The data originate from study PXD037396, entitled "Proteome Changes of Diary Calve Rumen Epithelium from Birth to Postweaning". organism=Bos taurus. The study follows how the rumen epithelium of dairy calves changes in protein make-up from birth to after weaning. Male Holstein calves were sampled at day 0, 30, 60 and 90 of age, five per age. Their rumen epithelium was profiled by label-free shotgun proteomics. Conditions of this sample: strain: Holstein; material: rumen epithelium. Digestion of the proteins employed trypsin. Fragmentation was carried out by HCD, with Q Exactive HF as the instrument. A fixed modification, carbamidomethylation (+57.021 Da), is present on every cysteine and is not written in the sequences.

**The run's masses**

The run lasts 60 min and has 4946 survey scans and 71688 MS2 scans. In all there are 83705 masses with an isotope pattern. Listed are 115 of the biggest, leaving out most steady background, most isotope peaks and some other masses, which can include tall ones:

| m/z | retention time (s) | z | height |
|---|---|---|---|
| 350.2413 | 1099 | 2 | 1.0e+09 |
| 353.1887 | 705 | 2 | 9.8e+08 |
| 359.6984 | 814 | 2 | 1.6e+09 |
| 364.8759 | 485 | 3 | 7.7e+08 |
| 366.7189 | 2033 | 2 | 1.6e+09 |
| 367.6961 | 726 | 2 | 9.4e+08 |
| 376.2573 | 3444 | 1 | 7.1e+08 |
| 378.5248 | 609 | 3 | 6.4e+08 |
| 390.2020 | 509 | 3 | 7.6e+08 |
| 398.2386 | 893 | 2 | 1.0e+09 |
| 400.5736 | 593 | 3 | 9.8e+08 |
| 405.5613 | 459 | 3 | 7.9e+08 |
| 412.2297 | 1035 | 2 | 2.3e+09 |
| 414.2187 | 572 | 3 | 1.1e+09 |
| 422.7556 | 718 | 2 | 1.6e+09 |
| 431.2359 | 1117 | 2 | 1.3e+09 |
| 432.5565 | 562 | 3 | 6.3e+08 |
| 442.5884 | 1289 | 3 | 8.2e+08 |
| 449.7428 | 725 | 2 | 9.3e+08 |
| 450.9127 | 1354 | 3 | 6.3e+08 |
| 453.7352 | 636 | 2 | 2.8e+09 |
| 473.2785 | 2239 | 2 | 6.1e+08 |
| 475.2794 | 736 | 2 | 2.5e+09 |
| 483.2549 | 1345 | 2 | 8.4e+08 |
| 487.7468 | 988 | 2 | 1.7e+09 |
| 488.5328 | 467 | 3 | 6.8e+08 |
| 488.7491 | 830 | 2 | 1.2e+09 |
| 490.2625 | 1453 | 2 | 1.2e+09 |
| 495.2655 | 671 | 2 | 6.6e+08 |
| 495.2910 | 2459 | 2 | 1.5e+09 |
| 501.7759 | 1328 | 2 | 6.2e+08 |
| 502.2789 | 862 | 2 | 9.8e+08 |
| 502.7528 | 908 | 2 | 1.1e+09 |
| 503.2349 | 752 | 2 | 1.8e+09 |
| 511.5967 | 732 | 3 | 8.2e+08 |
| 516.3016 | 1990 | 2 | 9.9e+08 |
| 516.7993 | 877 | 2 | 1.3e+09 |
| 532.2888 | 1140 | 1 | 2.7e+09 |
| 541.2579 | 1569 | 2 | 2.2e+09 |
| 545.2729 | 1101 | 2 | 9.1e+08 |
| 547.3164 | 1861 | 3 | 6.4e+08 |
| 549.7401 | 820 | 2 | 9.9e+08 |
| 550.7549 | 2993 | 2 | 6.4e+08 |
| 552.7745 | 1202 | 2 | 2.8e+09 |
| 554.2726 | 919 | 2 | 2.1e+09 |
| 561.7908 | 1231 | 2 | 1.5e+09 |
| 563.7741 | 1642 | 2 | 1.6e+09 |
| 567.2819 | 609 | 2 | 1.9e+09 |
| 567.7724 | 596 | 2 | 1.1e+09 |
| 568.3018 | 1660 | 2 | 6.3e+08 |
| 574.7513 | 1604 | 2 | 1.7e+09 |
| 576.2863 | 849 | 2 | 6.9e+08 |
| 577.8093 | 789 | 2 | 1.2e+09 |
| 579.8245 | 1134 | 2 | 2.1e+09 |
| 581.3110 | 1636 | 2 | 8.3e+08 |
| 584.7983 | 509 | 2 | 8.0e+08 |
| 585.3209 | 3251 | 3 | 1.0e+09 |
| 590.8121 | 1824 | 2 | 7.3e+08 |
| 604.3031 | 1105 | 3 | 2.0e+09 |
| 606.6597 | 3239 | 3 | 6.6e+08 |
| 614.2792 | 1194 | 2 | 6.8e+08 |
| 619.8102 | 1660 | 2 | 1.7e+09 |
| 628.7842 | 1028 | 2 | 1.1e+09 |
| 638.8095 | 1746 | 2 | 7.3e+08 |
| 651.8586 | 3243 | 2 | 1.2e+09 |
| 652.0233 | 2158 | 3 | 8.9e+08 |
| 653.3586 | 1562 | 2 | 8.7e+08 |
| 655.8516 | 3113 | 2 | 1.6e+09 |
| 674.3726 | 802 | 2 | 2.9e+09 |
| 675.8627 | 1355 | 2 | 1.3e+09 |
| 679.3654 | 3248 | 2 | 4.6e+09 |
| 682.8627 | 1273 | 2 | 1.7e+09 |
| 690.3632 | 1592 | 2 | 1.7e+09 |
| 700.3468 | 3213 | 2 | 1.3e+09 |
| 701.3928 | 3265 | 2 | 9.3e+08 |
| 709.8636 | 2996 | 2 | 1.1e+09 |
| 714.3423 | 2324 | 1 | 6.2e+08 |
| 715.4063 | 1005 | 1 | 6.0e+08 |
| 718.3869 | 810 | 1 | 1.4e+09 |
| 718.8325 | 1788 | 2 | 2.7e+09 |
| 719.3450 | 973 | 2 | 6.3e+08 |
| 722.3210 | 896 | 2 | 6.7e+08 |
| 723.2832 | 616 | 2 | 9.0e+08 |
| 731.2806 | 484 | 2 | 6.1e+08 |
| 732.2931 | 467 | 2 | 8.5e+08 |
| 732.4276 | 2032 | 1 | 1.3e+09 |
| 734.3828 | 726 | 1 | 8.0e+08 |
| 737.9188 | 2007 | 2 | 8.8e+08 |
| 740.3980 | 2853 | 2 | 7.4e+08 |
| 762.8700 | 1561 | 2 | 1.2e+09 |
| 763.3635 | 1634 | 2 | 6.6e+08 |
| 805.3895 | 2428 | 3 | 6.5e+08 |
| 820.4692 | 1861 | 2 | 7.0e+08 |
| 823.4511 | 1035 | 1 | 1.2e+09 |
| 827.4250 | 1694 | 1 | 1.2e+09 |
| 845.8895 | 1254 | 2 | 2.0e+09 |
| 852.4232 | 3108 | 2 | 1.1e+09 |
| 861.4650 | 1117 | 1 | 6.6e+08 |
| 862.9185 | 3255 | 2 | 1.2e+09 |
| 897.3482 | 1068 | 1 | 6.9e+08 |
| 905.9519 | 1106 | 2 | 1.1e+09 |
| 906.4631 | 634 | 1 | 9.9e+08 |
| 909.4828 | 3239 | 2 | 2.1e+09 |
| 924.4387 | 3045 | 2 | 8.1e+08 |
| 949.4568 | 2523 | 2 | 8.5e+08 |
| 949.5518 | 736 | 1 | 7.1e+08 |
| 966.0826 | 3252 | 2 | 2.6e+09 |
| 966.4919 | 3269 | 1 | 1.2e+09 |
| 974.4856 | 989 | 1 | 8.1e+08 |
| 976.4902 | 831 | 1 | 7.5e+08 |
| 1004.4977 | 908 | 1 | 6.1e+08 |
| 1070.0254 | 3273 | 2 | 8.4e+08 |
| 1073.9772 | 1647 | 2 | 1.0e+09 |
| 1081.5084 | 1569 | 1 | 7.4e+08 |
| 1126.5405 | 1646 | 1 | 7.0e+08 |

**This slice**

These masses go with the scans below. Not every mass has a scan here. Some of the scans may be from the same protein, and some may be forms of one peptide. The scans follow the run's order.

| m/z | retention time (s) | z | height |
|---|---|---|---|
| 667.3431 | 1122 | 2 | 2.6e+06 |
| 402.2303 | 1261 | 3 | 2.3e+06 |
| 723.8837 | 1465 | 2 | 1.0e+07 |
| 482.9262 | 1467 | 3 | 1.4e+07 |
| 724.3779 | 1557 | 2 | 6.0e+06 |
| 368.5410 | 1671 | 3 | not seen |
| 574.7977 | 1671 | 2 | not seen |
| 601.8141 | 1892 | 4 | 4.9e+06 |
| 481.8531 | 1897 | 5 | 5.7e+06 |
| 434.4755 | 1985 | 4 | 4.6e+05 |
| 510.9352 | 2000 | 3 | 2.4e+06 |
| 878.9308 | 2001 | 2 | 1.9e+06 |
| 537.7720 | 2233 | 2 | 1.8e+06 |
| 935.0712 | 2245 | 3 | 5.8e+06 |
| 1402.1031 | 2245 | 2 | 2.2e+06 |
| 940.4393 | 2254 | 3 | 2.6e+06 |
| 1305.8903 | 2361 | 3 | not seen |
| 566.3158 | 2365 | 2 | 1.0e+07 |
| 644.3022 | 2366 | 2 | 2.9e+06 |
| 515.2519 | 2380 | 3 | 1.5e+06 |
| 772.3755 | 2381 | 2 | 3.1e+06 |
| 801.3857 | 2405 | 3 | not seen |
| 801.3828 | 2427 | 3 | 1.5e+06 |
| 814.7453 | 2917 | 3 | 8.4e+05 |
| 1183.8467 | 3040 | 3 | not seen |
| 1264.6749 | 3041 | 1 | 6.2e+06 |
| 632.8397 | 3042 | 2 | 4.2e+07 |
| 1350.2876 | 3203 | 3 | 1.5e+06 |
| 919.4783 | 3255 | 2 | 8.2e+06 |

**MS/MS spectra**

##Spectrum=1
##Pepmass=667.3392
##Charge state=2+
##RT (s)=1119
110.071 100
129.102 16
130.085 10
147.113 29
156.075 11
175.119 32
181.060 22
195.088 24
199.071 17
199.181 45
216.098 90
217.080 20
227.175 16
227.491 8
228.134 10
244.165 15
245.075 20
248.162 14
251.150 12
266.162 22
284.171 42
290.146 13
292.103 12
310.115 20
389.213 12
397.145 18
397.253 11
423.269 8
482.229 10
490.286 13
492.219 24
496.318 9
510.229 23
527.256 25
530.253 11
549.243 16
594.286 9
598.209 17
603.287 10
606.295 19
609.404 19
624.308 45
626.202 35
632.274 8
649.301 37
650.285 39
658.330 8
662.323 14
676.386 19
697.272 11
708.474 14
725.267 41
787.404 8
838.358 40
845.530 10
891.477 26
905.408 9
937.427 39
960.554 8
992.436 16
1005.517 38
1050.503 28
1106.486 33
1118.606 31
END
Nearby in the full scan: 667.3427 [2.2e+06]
Assignments: 147.113 [y1], 284.171 [y2], 397.253 [y3], 496.318 [y4], 609.404 [y5], 708.474 [y6], 845.530 [y7], 423.269 [y7++], 960.554 [y8], 245.075 [b2], 626.202 [b5], 725.267 [b6], 838.358 [b7], 937.427 [b8], 1050.503 [b9], 594.286 [b10++], 129.102 [y1-H2O], 130.085 [y1-NH3], 266.162 [y2-H2O], 217.080 [a2], 598.209 [a5], 697.272 [a6], 658.330 [precursor-H2O++], 110.071 [immonium H]
Best match: DEEDHVLVLHK (confidence 0.99)
Protein: Protein disulfide-isomerase (P4HB, P05307)

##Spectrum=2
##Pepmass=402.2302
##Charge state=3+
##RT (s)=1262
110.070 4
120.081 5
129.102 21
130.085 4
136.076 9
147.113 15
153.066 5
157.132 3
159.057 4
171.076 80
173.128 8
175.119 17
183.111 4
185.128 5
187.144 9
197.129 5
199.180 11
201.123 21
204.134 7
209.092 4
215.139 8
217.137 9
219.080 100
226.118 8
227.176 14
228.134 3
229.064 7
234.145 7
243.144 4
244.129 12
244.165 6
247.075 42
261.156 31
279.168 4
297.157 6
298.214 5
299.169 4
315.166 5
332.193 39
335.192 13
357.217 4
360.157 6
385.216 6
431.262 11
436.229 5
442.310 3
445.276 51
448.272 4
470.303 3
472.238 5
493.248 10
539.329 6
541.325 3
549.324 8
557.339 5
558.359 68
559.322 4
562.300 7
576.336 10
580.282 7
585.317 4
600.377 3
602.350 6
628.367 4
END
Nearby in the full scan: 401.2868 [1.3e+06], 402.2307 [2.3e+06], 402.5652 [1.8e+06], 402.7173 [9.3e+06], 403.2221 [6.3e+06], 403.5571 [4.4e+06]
Assignments: 147.113 [y1], 234.145 [y2], 335.192 [y3], 448.272 [y4], 549.324 [y5], 357.217 [b3], 472.238 [b4], 585.317 [b5], 129.102 [y1-H2O], 130.085 [y1-NH3], 602.350 [y6-H2O]
Best match: LKDDLATITSK (confidence 0.90)
Protein: Dystonin (DST, A0AAA9SCC2)
Probable second peptide in the scan: DMLLANK, charge 2, m/z 402.72; its peaks: 247.075 [b2], 261.156 [y2], 332.193 [y3], 360.157 [b3], 445.276 [y4], 558.359 [y5]

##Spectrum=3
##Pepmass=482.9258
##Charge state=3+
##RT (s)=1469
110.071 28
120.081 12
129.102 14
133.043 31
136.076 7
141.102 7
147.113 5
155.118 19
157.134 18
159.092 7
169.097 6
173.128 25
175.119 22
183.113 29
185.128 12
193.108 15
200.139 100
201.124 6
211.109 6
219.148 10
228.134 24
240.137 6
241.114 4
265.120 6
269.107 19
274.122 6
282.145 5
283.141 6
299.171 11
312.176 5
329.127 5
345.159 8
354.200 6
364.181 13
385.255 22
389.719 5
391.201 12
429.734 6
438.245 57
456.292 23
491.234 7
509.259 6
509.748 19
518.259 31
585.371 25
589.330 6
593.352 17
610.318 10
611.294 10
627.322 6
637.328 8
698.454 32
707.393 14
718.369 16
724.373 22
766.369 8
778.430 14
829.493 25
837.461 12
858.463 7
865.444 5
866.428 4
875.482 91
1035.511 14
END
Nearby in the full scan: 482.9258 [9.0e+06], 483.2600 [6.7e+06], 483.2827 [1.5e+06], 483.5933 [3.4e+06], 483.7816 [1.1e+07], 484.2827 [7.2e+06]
Assignments: 175.119 [y1], 385.255 [y3], 456.292 [y4], 593.352 [y5], 707.393 [y6], 354.200 [y6++], 778.430 [y7], 389.719 [y7++], 875.482 [y8], 438.245 [y8++], 1035.511 [y9], 518.259 [y9++], 610.318 [y11++], 228.134 [b2], 299.171 [b3], 858.463 [y8-NH3], 429.734 [y8-NH3++], 509.748 [y9-NH3++], 211.109 [b2-NH3], 282.145 [b3-NH3], 200.139 [a2], 141.102 [int. PA-CO], 157.134 [int. LA-CO], 169.097 [int. PA], 185.128 [int. LA], 274.122 [int. LC], 283.141 [int. PAN], 329.127 [int. CPA], 345.159 [int. ALC], 491.234 [int. PANHA], 110.071 [immonium H], 133.043 [immonium C(cam)]
Best match: NLALCPANHAPLR (confidence 0.99)
Protein: Catenin beta-1 (CTNNB1, Q0VCX4)

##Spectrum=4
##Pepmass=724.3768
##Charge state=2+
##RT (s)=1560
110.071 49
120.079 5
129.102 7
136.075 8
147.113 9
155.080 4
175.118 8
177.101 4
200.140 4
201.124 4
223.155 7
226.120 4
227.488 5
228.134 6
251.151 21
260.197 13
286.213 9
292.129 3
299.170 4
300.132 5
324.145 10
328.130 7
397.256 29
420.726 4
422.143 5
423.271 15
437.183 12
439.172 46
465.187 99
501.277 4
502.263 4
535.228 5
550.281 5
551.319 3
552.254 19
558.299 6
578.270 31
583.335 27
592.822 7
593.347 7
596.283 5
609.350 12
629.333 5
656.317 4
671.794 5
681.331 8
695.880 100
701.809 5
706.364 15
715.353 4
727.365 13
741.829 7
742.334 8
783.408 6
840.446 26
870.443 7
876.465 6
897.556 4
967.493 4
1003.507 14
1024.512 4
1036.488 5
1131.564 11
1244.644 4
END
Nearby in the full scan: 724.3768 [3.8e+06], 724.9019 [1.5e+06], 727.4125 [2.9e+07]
Assignments: 175.118 [y1], 593.347 [y5], 876.465 [y8], 1036.488 [y9], 228.134 [b2], 299.170 [b3], 200.140 [a2], 110.071 [immonium H]
Best match: NLALCPAN[Deamidated]HAPLR (confidence 0.40); alternatively something unlisted (confidence 0.60)
Protein: Catenin beta-1 (CTNNB1, Q0VCX4), if the peptide is right

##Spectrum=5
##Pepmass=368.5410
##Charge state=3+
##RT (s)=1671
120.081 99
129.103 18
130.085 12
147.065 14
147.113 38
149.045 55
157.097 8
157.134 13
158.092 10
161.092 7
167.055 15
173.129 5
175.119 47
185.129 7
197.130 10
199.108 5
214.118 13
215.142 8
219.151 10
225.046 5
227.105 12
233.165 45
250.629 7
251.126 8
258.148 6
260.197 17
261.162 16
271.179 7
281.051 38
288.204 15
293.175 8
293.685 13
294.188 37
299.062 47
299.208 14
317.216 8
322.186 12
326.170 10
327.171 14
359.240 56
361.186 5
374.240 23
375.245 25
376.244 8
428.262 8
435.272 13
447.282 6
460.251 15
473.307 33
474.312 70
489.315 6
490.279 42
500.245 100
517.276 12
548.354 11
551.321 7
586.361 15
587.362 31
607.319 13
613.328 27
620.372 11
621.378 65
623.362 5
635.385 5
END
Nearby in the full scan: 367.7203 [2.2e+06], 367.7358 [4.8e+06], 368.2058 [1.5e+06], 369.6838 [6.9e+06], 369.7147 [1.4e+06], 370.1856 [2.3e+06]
Assignments: 175.119 [y1], 288.204 [y2], 359.240 [y3], 490.279 [y4], 500.245 [b4], 250.629 [b4++], 613.328 [b5], 158.092 [y1-NH3], 271.179 [y2-NH3]
Best match: LRDDIMALR via the M+1 peak (confidence 0.99)
Protein: Dystonin (DST, A0AAA9SCC2)

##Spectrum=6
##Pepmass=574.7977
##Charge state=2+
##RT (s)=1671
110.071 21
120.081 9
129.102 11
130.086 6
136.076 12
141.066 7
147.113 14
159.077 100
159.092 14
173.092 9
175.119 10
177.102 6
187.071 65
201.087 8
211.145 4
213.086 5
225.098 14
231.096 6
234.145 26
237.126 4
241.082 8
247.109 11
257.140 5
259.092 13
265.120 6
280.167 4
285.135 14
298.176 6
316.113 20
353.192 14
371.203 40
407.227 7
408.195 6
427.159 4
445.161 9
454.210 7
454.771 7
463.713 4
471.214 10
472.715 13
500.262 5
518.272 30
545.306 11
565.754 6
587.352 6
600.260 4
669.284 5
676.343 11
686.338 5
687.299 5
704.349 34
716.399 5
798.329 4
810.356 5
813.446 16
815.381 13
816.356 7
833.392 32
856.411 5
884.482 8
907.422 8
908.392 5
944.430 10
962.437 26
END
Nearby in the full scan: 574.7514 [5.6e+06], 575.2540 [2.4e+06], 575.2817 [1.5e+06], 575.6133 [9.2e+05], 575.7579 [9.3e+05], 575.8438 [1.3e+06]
Assignments: 175.119 [y1], 587.352 [y5], 716.399 [y6], 813.446 [y7], 407.227 [y7++], 884.482 [y8], 265.120 [b2], 247.109 [b2-H2O], 237.126 [a2], 136.076 [immonium Y]
Best match: YTAPELEVAR (confidence 0.90)
Protein: Serine incorporator 5 (SERINC5, F1N5T9)
Probable second peptide in the scan: DAEEWFHSK, charge 2, m/z 574.75; its peaks: 147.113 [y1], 187.071 [b2], 234.145 [y2], 316.113 [b3], 371.203 [y3], 445.161 [b4], 518.272 [y4], 704.349 [y5], 833.392 [y6], 962.437 [y7]

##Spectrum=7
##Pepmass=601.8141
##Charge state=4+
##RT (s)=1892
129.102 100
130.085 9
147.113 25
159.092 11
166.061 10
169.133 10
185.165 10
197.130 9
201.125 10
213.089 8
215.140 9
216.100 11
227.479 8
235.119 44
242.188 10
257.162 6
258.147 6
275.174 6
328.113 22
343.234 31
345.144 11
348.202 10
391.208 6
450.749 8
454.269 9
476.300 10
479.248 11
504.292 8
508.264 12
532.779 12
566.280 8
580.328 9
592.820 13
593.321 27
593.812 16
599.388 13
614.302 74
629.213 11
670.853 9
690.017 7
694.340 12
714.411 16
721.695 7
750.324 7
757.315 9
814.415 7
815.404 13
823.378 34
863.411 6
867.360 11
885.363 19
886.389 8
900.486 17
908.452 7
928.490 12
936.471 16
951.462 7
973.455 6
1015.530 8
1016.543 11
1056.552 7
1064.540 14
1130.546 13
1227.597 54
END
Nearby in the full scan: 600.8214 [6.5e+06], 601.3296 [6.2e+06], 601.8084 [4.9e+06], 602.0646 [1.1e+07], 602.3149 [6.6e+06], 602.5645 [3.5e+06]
Assignments: 147.113 [y1], 343.234 [y3], 599.388 [y5], 714.411 [y6], 900.486 [y7], 450.749 [y7++], 1015.530 [y8], 508.264 [y8++], 1130.546 [y9], 1227.597 [y10], 614.302 [y10++], 670.853 [y11++], 721.695 [y18+++], 242.188 [b2], 476.300 [b4], 197.130 [b5+++], 1064.540 [b9], 532.779 [b9++], 129.102 [y1-H2O], 130.085 [y1-NH3], 454.269 [y4-NH3], 580.328 [b10-H2O++], 328.113 [int. PDD], 348.202 [int. PHL], 757.315 [int. PDDWDK], 159.092 [immonium W]
Best match: IKPHLMSQELPDDWDKQPVK (confidence 0.99)
Protein: Protein disulfide-isomerase (P4HB, P05307)

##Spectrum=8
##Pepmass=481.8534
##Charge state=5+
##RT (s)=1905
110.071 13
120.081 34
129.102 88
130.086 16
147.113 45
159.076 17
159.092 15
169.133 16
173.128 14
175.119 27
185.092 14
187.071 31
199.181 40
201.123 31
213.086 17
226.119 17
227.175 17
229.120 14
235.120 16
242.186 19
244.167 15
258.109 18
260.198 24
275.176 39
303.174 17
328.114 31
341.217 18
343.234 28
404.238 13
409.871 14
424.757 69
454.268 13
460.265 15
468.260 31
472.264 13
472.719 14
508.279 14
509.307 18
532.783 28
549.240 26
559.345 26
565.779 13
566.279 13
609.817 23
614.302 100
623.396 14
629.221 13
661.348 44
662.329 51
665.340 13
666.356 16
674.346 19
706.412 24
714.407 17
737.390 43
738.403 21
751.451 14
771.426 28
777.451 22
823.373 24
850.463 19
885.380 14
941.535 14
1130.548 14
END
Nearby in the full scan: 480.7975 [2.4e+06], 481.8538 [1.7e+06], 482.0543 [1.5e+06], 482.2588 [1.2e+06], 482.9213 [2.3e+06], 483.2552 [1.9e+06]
Assignments: 147.113 [y1], 343.234 [y3], 714.407 [y6], 1130.548 [y9], 565.779 [y9++], 614.302 [y10++], 409.871 [y10+++], 242.186 [b2], 404.238 [b7++], 468.260 [b8++], 532.783 [b9++], 129.102 [y1-H2O], 130.086 [y1-NH3], 454.268 [y4-NH3], 662.329 [y11-NH3++], 328.114 [int. PDD], 566.279 [int. PHLMS], 629.221 [int. PDDWD], 110.071 [immonium H], 159.092 [immonium W]
Best match: IKPHLMSQELPDDWDKQPVK via the M+1 peak (confidence 0.90)
Protein: Protein disulfide-isomerase (P4HB, P05307)

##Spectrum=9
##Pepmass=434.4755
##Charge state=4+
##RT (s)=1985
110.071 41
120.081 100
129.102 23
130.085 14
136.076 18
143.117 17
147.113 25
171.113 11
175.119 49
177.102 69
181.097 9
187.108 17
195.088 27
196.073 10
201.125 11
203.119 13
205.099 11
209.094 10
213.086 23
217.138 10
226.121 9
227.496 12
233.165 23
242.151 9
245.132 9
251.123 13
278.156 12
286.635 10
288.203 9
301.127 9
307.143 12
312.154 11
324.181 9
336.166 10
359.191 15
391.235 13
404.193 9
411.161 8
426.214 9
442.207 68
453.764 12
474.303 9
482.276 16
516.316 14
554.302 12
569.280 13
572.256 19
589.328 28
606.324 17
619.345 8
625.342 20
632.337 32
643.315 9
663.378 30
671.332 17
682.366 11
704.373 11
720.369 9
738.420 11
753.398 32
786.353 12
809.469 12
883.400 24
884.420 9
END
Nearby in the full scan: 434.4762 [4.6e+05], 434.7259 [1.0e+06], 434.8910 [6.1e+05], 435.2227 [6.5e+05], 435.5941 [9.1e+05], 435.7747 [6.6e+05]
Assignments: 147.113 [y1], 307.143 [y2], 572.256 [y5], 286.635 [y5++], 671.332 [y6], 336.166 [y6++], 786.353 [y7], 883.400 [y8], 442.207 [y8++], 205.099 [b2], 569.280 [b6], 682.366 [b7], 753.398 [b8], 129.102 [y1-H2O], 130.085 [y1-NH3], 177.102 [a2], 143.117 [int. IG-CO], 171.113 [int. IG], 195.088 [int. GH], 213.086 [int. PD], 242.151 [int. GIA], 312.154 [int. VPD], 110.071 [immonium H], 120.081 [immonium F]
Best match: GFGHIGIAVPDVHGACK (confidence 0.99)
Protein: Lactoylglutathione lyase (GLO1, A4FUZ1)

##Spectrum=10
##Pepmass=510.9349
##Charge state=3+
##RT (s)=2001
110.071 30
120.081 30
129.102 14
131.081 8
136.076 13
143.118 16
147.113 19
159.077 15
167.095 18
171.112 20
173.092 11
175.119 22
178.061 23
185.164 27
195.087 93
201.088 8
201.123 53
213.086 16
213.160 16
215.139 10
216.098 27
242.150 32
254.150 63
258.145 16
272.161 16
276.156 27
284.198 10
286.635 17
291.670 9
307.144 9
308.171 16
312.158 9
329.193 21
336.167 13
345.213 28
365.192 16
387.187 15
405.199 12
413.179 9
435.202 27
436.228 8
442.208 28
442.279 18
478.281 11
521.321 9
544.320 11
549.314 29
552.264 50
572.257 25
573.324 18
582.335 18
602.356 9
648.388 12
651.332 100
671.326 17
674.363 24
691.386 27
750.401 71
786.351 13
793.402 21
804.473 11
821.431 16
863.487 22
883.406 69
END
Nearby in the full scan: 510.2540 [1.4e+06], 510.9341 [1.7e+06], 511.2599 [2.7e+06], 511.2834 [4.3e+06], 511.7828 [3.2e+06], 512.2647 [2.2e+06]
Against scan 9, the neutral mass is about 204.09 Da lighter. Recurring here: scan 9's y2, y5, y5++, y6, y6++, y7, y8 and y8++. Moved by the same mass: scan 9's b6 to 365.192 (b4 here), b7 to 478.281 (b5 here), b8 to 549.314 (b6 here).
Assignments: 147.113 [y1], 307.144 [y2], 435.202 [y4], 572.257 [y5], 286.635 [y5++], 671.326 [y6], 336.167 [y6++], 786.351 [y7], 883.406 [y8], 442.208 [y8++], 195.087 [b2], 308.171 [b3], 365.192 [b4], 478.281 [b5], 549.314 [b6], 648.388 [b7], 129.102 [y1-H2O], 167.095 [a2], 521.321 [a6], 242.150 [int. GIA], 284.198 [int. IGI], 110.071 [immonium H]
Best match: GHIGIAVPDVHGACK (confidence 0.99)
Protein: Lactoylglutathione lyase (GLO1, A4FUZ1)

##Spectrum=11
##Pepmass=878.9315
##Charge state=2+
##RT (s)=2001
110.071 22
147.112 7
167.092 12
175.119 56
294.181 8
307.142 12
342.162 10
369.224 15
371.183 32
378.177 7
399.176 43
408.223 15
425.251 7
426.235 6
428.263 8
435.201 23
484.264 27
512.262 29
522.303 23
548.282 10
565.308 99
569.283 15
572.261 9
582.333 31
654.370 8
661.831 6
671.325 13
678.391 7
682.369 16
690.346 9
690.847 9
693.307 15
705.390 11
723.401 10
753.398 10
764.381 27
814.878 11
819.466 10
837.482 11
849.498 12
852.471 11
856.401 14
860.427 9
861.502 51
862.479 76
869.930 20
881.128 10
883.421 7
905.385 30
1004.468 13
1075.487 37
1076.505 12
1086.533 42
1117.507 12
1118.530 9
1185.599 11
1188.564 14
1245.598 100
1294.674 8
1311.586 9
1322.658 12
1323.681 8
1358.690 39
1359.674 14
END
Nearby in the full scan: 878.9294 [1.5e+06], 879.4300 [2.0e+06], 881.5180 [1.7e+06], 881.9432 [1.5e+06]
Against scan 9, the neutral mass is about 21.98 Da heavier. Recurring here: scan 9's b6, b7, b8, y1, y2, y5 and y6. Shifted by that mass: that scan's y8 to 905.385.
Assignments: 147.112 [y1], 307.142 [y2], 378.177 [y3], 435.201 [y4], 572.261 [y5], 671.325 [y6], 905.385 [y8], 1004.468 [y9], 1075.487 [y10], 1188.564 [y11], 1245.598 [y12], 1358.690 [y13], 399.176 [b4], 512.262 [b5], 569.283 [b6], 682.369 [b7], 753.398 [b8], 852.471 [b9], 1086.533 [b11], 1185.599 [b12], 1322.658 [b13], 661.831 [b13++], 690.346 [b14++], 371.183 [a4], 484.264 [a5], 654.370 [a7], 869.930 [precursor-H2O++], 110.071 [immonium H], 690.847 [b14++ isotope]
Best match: GFGHIGIAVPDVHGACK with a sodium ion in place of a proton (+21.982 Da) (unlocalised) (confidence 0.90)
Protein: Lactoylglutathione lyase (GLO1, A4FUZ1)

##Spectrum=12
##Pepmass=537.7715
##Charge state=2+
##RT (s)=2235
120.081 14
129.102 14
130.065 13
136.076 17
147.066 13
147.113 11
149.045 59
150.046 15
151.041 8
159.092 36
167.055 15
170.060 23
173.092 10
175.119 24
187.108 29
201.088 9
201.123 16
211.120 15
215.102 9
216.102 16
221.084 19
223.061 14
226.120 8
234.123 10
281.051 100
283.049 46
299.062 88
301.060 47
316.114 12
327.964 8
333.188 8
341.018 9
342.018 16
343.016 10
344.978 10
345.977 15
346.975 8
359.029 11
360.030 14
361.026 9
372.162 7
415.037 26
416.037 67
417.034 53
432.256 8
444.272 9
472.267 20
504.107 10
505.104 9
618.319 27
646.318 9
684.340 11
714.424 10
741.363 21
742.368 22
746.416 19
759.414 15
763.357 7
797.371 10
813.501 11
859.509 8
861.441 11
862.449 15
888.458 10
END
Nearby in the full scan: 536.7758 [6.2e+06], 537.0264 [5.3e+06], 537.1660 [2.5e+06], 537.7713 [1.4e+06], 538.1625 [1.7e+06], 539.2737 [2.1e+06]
Assignments: 147.113 [y1], 759.414 [y6], 888.458 [y7], 129.102 [y1-H2O], 159.092 [immonium W]
Best match: WEAWNLQK (confidence 0.90)
Protein: Acyl-CoA-binding domain-containing protein 7 (ACBD7, Q3SZF0)
Probable second peptide in the scan: ARPFPDGLAEDIDKGEVSAR, charge 4, m/z 536.52; its peaks: 175.119 [y1], 333.188 [y3], 432.256 [y4], 472.267 [b4], 618.319 [y6], 741.363 [b7], 746.416 [y7], 861.441 [y8]

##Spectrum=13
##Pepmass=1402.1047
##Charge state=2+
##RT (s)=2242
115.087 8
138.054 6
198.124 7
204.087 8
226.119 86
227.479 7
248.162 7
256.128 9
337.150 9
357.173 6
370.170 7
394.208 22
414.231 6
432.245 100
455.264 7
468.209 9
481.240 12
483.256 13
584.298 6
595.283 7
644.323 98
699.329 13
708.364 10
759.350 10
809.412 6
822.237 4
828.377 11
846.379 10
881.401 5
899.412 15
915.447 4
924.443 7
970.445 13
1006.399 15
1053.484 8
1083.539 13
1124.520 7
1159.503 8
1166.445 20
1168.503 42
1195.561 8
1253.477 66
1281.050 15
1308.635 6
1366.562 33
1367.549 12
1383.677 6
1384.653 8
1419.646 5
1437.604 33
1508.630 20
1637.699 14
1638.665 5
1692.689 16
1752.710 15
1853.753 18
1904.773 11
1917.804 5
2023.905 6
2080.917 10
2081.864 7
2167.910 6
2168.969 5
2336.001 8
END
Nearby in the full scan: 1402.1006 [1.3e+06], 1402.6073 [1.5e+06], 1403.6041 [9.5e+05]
Assignments: 248.162 [y2], 432.245 [y4], 644.323 [y6], 759.350 [y7], 846.379 [y8], 1006.399 [y9], 1166.445 [y10], 1253.477 [y11], 1366.562 [y12], 1437.604 [y13], 1508.630 [y14], 1637.699 [y15], 1752.710 [y16], 1853.753 [y17], 2167.910 [y21], 2336.001 [y23], 1168.503 [y23++], 1281.050 [y25++], 468.209 [b4], 414.231 [y4-H2O], 828.377 [y8-H2O], 1159.503 [y23-H2O++], 1419.646 [b15-H2O], 198.124 [int. PQ-CO], 226.119 [int. PQ], 256.128 [int. PAS], 370.170 [int. PASGG], 394.208 [int. PQPA], 481.240 [int. PQPAS], 483.256 [int. PASGGL]
Best match: [Acetyl]-AEPQPASGGLTDEAALSCCSDPDPSTK (confidence 0.99)
Protein: Lactoylglutathione lyase (GLO1, A4FUZ1)

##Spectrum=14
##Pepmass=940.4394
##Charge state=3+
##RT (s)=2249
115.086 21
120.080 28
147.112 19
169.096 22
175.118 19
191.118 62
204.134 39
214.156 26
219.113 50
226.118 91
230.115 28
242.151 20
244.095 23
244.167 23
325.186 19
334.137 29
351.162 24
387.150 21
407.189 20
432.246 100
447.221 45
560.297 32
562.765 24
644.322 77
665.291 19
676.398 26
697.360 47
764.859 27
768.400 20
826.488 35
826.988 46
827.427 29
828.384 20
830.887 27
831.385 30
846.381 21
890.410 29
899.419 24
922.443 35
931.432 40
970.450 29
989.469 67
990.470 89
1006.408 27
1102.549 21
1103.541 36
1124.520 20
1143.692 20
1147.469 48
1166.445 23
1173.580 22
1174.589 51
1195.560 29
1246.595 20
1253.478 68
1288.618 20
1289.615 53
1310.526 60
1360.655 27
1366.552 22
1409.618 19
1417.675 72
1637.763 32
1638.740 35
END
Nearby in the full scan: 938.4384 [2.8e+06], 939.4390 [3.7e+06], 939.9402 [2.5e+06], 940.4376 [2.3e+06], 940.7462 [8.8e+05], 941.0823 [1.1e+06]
Assignments: 147.112 [y1], 432.246 [y4], 644.322 [y6], 846.381 [y8], 1006.408 [y9], 1166.445 [y10], 1253.478 [y11], 1366.552 [y12], 828.384 [y8-H2O]
Best match: AEPQPKSGGLTN[Deamidated]KAALSCCSDPDPSTK via the M+2 peak (confidence 0.65); alternatively AEPQ[Deamidated]PKSGGLTNKAALSCCSDPDPSTK via the M+2 peak (confidence 0.10); alternatively AEPQPKSGGLTNKAALSCCSDPDPSTK via the M+3 peak (confidence 0.10)
Protein: a variant or close relative of Lactoylglutathione lyase (GLO1, A4FUZ1)

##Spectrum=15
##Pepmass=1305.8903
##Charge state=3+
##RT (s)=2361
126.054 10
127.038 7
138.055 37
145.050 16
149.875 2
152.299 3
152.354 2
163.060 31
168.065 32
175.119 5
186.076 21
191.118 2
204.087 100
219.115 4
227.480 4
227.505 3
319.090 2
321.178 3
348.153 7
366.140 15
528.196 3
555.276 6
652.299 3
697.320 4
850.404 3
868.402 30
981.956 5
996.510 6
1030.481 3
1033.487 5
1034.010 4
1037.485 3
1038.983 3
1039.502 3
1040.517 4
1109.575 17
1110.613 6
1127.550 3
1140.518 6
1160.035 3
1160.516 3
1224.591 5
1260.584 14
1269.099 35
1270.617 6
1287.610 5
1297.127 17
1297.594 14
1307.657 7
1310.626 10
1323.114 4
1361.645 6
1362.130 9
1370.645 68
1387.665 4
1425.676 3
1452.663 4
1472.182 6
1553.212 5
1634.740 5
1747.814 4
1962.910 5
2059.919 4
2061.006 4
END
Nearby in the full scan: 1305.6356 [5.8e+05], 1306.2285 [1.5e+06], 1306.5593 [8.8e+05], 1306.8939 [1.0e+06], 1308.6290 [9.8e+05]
Assignments: 321.178 [y3], 555.276 [y5], 868.402 [y8], 996.510 [y9], 1109.575 [y10], 1224.591 [y11], 1387.665 [y12], 1634.740 [y14], 1747.814 [y15], 1962.910 [y18], 981.956 [y18++], 1038.983 [y19++], 1160.035 [y21++], 219.115 [b2], 348.153 [b3], 850.404 [y8-H2O], 1370.645 [y12-NH3], 2059.919 [y19-NH3], 1030.481 [y19-NH3++], 191.118 [a2], 138.055 [ox HexNAc fragment], 168.065 [ox HexNAc-2H2O], 186.076 [ox HexNAc-H2O], 204.087 [ox HexNAc], 366.140 [ox HexHexNAc], 528.196 [ox Hex2HexNAc], 1269.099 [Y0++], 1472.182 [Y2++], 1553.212 [Y3++]
Best match: FAEIN[Glycan:HexNAc2Hex6]GSALCSYDLKPSEYASSK (confidence 0.90)
Protein: Choline transporter-like protein (SLC44A1, A0AAA9T4C9)

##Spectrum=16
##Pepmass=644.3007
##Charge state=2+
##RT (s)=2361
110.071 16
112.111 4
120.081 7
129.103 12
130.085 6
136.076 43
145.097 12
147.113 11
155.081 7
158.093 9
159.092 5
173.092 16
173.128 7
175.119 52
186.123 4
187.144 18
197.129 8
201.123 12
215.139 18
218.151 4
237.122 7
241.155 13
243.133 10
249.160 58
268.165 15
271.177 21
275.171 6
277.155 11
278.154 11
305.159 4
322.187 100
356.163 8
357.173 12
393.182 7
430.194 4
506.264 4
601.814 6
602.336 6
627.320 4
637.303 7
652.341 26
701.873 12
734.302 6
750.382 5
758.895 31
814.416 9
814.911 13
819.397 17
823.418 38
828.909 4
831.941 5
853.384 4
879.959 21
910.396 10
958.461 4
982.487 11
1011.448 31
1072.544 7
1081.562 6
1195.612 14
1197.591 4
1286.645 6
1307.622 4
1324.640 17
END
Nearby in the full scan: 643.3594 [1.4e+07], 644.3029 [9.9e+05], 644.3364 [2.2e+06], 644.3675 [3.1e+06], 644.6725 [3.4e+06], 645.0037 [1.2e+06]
Assignments: 147.113 [y1], 278.154 [y2], 393.182 [y3], 506.264 [y4], 637.303 [y5], 853.384 [y7], 910.396 [y8], 1011.448 [y9], 277.155 [b2], 129.103 [y1-H2O], 130.085 [y1-NH3], 249.160 [a2], 136.076 [immonium Y]
Best match: YITGTDMLDMK (confidence 0.99)
Protein: Transmembrane emp24 domain-containing protein 5 (TMED5, Q2KJ84)

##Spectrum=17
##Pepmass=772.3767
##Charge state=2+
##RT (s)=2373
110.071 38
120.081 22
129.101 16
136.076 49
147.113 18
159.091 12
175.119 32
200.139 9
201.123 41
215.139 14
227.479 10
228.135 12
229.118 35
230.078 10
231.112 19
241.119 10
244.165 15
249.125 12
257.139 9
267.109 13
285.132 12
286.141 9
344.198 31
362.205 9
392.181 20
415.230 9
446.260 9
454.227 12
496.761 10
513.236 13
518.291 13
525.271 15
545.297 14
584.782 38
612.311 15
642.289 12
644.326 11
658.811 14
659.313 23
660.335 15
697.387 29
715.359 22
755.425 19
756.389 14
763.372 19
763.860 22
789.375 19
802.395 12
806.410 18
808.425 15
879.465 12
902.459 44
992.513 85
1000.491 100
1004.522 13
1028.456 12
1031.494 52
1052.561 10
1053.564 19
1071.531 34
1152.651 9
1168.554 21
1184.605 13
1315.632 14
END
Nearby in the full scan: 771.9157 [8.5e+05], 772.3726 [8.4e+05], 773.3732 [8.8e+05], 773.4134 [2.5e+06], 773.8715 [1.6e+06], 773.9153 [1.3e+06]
Assignments: 175.119 [y1], 545.297 [y4], 660.335 [y5], 789.375 [y6], 902.459 [y7], 1031.494 [y8], 1168.554 [y9], 584.782 [y9++], 1315.632 [y10], 229.118 [b2], 513.236 [b4], 642.289 [b5], 201.123 [a2], 763.372 [precursor-H2O++], 763.860 [precursor-NH3++], 110.071 [immonium H], 120.081 [immonium F]
Best match: EVFHELEDELQR (confidence 0.99)
Protein: Dystonin (DST, A0AAA9SCC2)

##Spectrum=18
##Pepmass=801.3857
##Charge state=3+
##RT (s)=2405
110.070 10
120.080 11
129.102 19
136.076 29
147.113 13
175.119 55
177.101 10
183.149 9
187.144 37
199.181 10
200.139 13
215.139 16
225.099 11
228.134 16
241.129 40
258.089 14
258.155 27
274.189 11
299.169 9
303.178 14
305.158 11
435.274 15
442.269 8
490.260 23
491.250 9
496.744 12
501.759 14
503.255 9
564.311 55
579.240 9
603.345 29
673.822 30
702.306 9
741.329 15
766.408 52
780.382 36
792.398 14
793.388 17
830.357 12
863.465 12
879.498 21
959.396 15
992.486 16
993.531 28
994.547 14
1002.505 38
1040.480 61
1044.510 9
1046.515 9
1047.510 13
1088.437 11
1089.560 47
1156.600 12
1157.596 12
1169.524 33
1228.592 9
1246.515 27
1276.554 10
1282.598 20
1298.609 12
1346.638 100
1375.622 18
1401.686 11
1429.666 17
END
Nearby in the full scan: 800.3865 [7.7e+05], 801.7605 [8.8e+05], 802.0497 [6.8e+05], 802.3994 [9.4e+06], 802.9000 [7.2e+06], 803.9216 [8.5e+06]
Assignments: 175.119 [y1], 274.189 [y2], 490.260 [y4], 603.345 [y5], 766.408 [y6], 879.498 [y7], 993.531 [y8], 1156.600 [y9], 702.306 [b6], 830.357 [b7], 959.396 [b8], 1088.437 [b9], 1246.515 [b11], 579.240 [b10-H2O++], 136.076 [immonium Y], 1157.596 [y9 isotope]
Best match: SAEREEQEESAYNLYISEVR (confidence 0.90)
Protein: Dystonin (DST, A0AAA9SCC2)

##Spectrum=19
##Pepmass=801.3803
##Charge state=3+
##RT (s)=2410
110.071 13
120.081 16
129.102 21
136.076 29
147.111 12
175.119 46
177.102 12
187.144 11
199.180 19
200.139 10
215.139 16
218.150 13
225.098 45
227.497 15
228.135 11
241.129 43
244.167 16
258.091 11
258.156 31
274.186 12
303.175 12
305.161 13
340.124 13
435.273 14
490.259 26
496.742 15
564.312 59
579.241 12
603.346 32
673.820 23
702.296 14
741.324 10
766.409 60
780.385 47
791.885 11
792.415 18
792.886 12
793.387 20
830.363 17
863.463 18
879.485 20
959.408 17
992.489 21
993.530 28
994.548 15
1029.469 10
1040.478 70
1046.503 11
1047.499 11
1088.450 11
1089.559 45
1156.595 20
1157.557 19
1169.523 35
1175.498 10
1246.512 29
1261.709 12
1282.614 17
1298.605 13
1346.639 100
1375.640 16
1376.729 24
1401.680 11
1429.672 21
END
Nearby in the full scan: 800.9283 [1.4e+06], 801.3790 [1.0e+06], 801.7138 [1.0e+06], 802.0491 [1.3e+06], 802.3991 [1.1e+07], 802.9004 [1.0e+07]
Same precursor as scan 18 and at about the same time. The peaks in common include scan 18's y1, y2, y4, y5, y6, y7, y8 and y9.
Assignments: 175.119 [y1], 274.186 [y2], 490.259 [y4], 603.346 [y5], 766.409 [y6], 879.485 [y7], 993.530 [y8], 1156.595 [y9], 702.296 [b6], 830.363 [b7], 959.408 [b8], 1088.450 [b9], 1175.498 [b10], 1246.512 [b11], 579.241 [b10-H2O++], 136.076 [immonium Y]
Best match: SAEREEQEESAYNLYISEVR (confidence 0.99)
Protein: Dystonin (DST, A0AAA9SCC2)

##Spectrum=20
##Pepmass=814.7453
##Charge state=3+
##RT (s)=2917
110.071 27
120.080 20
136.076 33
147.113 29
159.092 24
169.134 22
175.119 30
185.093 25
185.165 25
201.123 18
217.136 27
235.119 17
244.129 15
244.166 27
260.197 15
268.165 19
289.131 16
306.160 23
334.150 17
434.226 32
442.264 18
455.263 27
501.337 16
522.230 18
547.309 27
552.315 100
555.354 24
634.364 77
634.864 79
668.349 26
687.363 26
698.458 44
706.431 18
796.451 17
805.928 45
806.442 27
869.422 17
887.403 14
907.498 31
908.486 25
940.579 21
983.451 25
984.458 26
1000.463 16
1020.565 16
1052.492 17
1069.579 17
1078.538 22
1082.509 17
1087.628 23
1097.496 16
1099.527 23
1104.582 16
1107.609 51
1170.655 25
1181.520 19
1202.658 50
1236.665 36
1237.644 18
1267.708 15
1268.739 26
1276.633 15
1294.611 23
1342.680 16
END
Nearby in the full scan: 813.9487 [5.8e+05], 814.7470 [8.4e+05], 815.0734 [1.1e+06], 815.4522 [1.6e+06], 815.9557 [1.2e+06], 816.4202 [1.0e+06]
Assignments: 147.113 [y1], 455.263 [y4], 552.315 [y5], 1342.680 [y12], 869.422 [b9], 1000.463 [b10], 1099.527 [b11], 244.129 [y2-NH3], 634.364 [y6-NH3], 983.451 [b10-NH3], 1082.509 [b11-NH3], 185.165 [a2], 120.080 [immonium F], 984.458 [b10-NH3 isotope]
Best match: VISPTGNEAMVPSVCFTVPPPNK via the M+1 peak (confidence 0.55); alternatively something unlisted (confidence 0.45)
Protein: Dystonin (DST, A0AAA9SCC2), if the peptide is right

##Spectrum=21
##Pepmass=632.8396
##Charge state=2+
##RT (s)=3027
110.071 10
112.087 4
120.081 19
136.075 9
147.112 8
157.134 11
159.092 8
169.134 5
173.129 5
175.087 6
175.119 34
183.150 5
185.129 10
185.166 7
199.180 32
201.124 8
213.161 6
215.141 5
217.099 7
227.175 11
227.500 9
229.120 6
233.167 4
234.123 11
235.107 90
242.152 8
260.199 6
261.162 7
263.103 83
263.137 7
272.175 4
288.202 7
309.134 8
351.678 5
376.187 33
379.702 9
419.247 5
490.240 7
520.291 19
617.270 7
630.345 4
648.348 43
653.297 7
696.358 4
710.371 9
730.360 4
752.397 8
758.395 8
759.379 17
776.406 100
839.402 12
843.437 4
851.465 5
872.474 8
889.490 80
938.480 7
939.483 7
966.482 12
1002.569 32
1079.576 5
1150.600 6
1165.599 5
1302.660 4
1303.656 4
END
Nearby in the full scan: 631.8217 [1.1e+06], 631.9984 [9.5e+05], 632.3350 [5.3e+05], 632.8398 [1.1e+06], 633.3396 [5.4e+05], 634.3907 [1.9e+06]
Assignments: 175.119 [y1], 288.202 [y2], 419.247 [y3], 520.291 [y4], 648.348 [y5], 776.406 [y6], 889.490 [y7], 1002.569 [y8], 263.103 [b2], 376.187 [b3], 630.345 [y5-H2O], 758.395 [y6-H2O], 759.379 [y6-NH3], 379.702 [y6-H2O++], 235.107 [a2], 112.087 [immonium R-NH3], 120.081 [immonium F]
Best match: DFLLQQTMLR (confidence 0.99)
Protein: Lactoylglutathione lyase (GLO1, A4FUZ1)
Probable second peptide in the scan: LLPHMHNIVEYMLQR, charge 3, m/z 632.00; its peaks: 227.175 [b2], 839.402 [y6], 938.480 [y7], 1165.599 [y9], 1302.660 [y10]

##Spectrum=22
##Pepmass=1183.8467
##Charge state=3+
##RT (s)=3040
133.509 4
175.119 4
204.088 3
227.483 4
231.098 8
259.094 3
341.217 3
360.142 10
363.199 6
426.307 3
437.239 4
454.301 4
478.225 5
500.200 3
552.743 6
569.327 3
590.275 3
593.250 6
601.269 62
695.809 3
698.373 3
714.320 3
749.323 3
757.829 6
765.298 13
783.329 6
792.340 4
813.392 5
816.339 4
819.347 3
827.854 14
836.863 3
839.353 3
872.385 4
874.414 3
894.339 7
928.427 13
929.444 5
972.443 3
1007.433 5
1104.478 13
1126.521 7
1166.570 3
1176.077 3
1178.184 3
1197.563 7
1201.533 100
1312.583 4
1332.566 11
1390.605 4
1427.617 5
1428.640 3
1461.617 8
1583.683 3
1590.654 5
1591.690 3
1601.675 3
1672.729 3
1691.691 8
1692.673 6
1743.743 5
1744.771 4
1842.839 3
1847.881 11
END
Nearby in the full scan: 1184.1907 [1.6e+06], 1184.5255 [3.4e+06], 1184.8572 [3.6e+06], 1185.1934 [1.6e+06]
Assignments: 175.119 [y1], 363.199 [y3], 478.225 [y4], 593.250 [y5], 765.298 [y7], 894.339 [y8], 1007.433 [y9], 1104.478 [y10], 552.743 [y10++], 1201.533 [y11], 601.269 [y11++], 341.217 [b4], 454.301 [b5], 569.327 [b6], 698.373 [b7], 813.392 [b8], 928.427 [b9], 1126.521 [b11], 1197.563 [b12], 1312.583 [b13], 1427.617 [b14], 1601.675 [b16], 1672.729 [b17], 1743.743 [b18], 1842.839 [b19], 1583.683 [b16-H2O], 426.307 [a5], 1178.184 [precursor-NH3+++], 231.098 [int. TE], 259.094 [int. EE], 360.142 [int. TEE], 437.239 [int. PPLE], 500.200 [int. PTADD]
Best match: LGLGIDEDDPTADDSSAAVTEEM[Oxidation]PPLEGDDDTSR (confidence 0.99)
Protein: Heat shock protein HSP 90-alpha (HSP90AA1, Q76LV2)

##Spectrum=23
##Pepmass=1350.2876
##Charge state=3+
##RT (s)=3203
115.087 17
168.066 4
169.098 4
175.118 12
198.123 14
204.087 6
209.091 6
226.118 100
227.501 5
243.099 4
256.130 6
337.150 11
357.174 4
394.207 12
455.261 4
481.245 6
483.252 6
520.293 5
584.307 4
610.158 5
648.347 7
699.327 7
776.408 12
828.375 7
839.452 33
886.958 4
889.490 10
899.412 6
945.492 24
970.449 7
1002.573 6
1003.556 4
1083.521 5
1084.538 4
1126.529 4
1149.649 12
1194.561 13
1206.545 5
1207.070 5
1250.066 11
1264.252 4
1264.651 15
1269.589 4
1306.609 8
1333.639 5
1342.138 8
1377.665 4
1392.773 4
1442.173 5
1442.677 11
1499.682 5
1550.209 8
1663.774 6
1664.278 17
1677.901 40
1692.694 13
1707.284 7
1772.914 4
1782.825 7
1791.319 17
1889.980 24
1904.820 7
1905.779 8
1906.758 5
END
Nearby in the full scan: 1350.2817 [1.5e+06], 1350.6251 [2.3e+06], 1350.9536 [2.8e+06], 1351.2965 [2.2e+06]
Against scan 13, the neutral mass is about 1245.65 Da heavier. Shifted by that mass, divided by the ion's charge: scan 13's y4 to 1677.901 (y14 here), y6 to 1889.980 (y16 here), y23++ to 1791.319 (y33++ here).
Assignments: 175.118 [y1], 520.293 [y4], 648.347 [y5], 776.408 [y6], 889.490 [y7], 1002.573 [y8], 1149.649 [y9], 1264.651 [y10], 1392.773 [y11], 1677.901 [y14], 839.452 [y14++], 1889.980 [y16], 945.492 [y16++], 1126.529 [y19++], 1206.545 [y20++], 1250.066 [y21++], 1306.609 [y22++], 1342.138 [y23++], 1377.665 [y24++], 1442.173 [y25++], 1499.682 [y26++], 1550.209 [y27++], 1663.774 [y30++], 1707.284 [y31++], 1791.319 [y33++], 1269.589 [y35+++], 243.099 [b2], 1333.639 [y23-NH3++], 1782.825 [y33-NH3++], 169.098 [int. PA], 198.123 [int. PQ-CO], 226.118 [int. PQ], 256.130 [int. PAS], 394.207 [int. PQPA], 483.252 [int. PASGGL], 1442.677 [y25++ isotope], 1664.278 [y30++ isotope]
Best match: [Acetyl]-AEPQPASGGLTDEAALSCCSDPDPSTKDFLLQQTMLR (confidence 0.99)
Protein: Lactoylglutathione lyase (GLO1, A4FUZ1)

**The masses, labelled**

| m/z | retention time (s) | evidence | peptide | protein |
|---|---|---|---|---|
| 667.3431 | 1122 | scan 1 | DEEDHVLVLHK | P4HB |
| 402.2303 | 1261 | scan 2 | LKDDLATITSK | DST |
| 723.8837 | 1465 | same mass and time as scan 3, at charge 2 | NLALCPANHAPLR | CTNNB1 |
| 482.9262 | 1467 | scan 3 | NLALCPANHAPLR | CTNNB1 |
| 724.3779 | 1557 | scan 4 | NLALCPAN[Deamidated]HAPLR (only a guess) | CTNNB1, if the peptide is right |
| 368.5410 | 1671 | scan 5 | LRDDIMALR via the M+1 peak | DST |
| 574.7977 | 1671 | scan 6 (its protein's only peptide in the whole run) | YTAPELEVAR | SERINC5 (rests on one peptide) |
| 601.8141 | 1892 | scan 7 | IKPHLMSQELPDDWDKQPVK | P4HB |
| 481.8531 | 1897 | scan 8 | IKPHLMSQELPDDWDKQPVK via the M+1 peak | P4HB |
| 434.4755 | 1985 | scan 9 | GFGHIGIAVPDVHGACK | GLO1 |
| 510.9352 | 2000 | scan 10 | GHIGIAVPDVHGACK | GLO1 |
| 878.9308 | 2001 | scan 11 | GFGHIGIAVPDVHGACK and a sodium ion in place of a proton (+21.982 Da), position not fixed by the fragments | GLO1 |
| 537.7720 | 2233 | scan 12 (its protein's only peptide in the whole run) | WEAWNLQK | ACBD7 (rests on one peptide) |
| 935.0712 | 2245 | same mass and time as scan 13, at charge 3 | [Acetyl]-AEPQPASGGLTDEAALSCCSDPDPSTK | GLO1 |
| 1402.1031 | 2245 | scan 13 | [Acetyl]-AEPQPASGGLTDEAALSCCSDPDPSTK | GLO1 |
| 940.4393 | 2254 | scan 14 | AEPQPKSGGLTN[Deamidated]KAALSCCSDPDPSTK via the M+2 peak (uncertain) | a variant or close relative of GLO1 |
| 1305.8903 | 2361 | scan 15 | FAEIN[Glycan:HexNAc2Hex6]GSALCSYDLKPSEYASSK | SLC44A1 |
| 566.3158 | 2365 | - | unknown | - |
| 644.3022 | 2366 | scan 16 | YITGTDMLDMK | TMED5 |
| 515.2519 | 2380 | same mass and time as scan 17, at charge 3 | EVFHELEDELQR | DST |
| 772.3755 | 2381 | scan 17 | EVFHELEDELQR | DST |
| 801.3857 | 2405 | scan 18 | SAEREEQEESAYNLYISEVR | DST |
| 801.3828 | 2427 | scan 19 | SAEREEQEESAYNLYISEVR | DST |
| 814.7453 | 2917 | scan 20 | VISPTGNEAMVPSVCFTVPPPNK via the M+1 peak (uncertain) | DST, if the peptide is right |
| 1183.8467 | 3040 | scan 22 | LGLGIDEDDPTADDSSAAVTEEM[Oxidation]PPLEGDDDTSR | HSP90AA1 |
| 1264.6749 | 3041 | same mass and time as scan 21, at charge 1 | DFLLQQTMLR | GLO1 |
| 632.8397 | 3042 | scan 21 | DFLLQQTMLR | GLO1 |
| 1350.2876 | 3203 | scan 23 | [Acetyl]-AEPQPASGGLTDEAALSCCSDPDPSTKDFLLQQTMLR | GLO1 |
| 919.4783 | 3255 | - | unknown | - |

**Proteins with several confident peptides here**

- Scans 1, 7 and 8: 2 peptides of Protein disulfide-isomerase (P4HB, P05307). These scans cover residues 23-33 and 353-372 of its 510 residues.
- Scans 2, 5, 17, 18 and 19: 4 peptides of Dystonin (DST, A0AAA9SCC2). These scans cover residues 565-573, 1150-1169, 1215-1225 and 1323-1334 of its 7665 residues. Scan 20 may belong here too.
- Scans 9, 10, 11, 13, 14, 21 and 23: 6 peptides of Lactoylglutathione lyase (GLO1, A4FUZ1) or of its close relatives.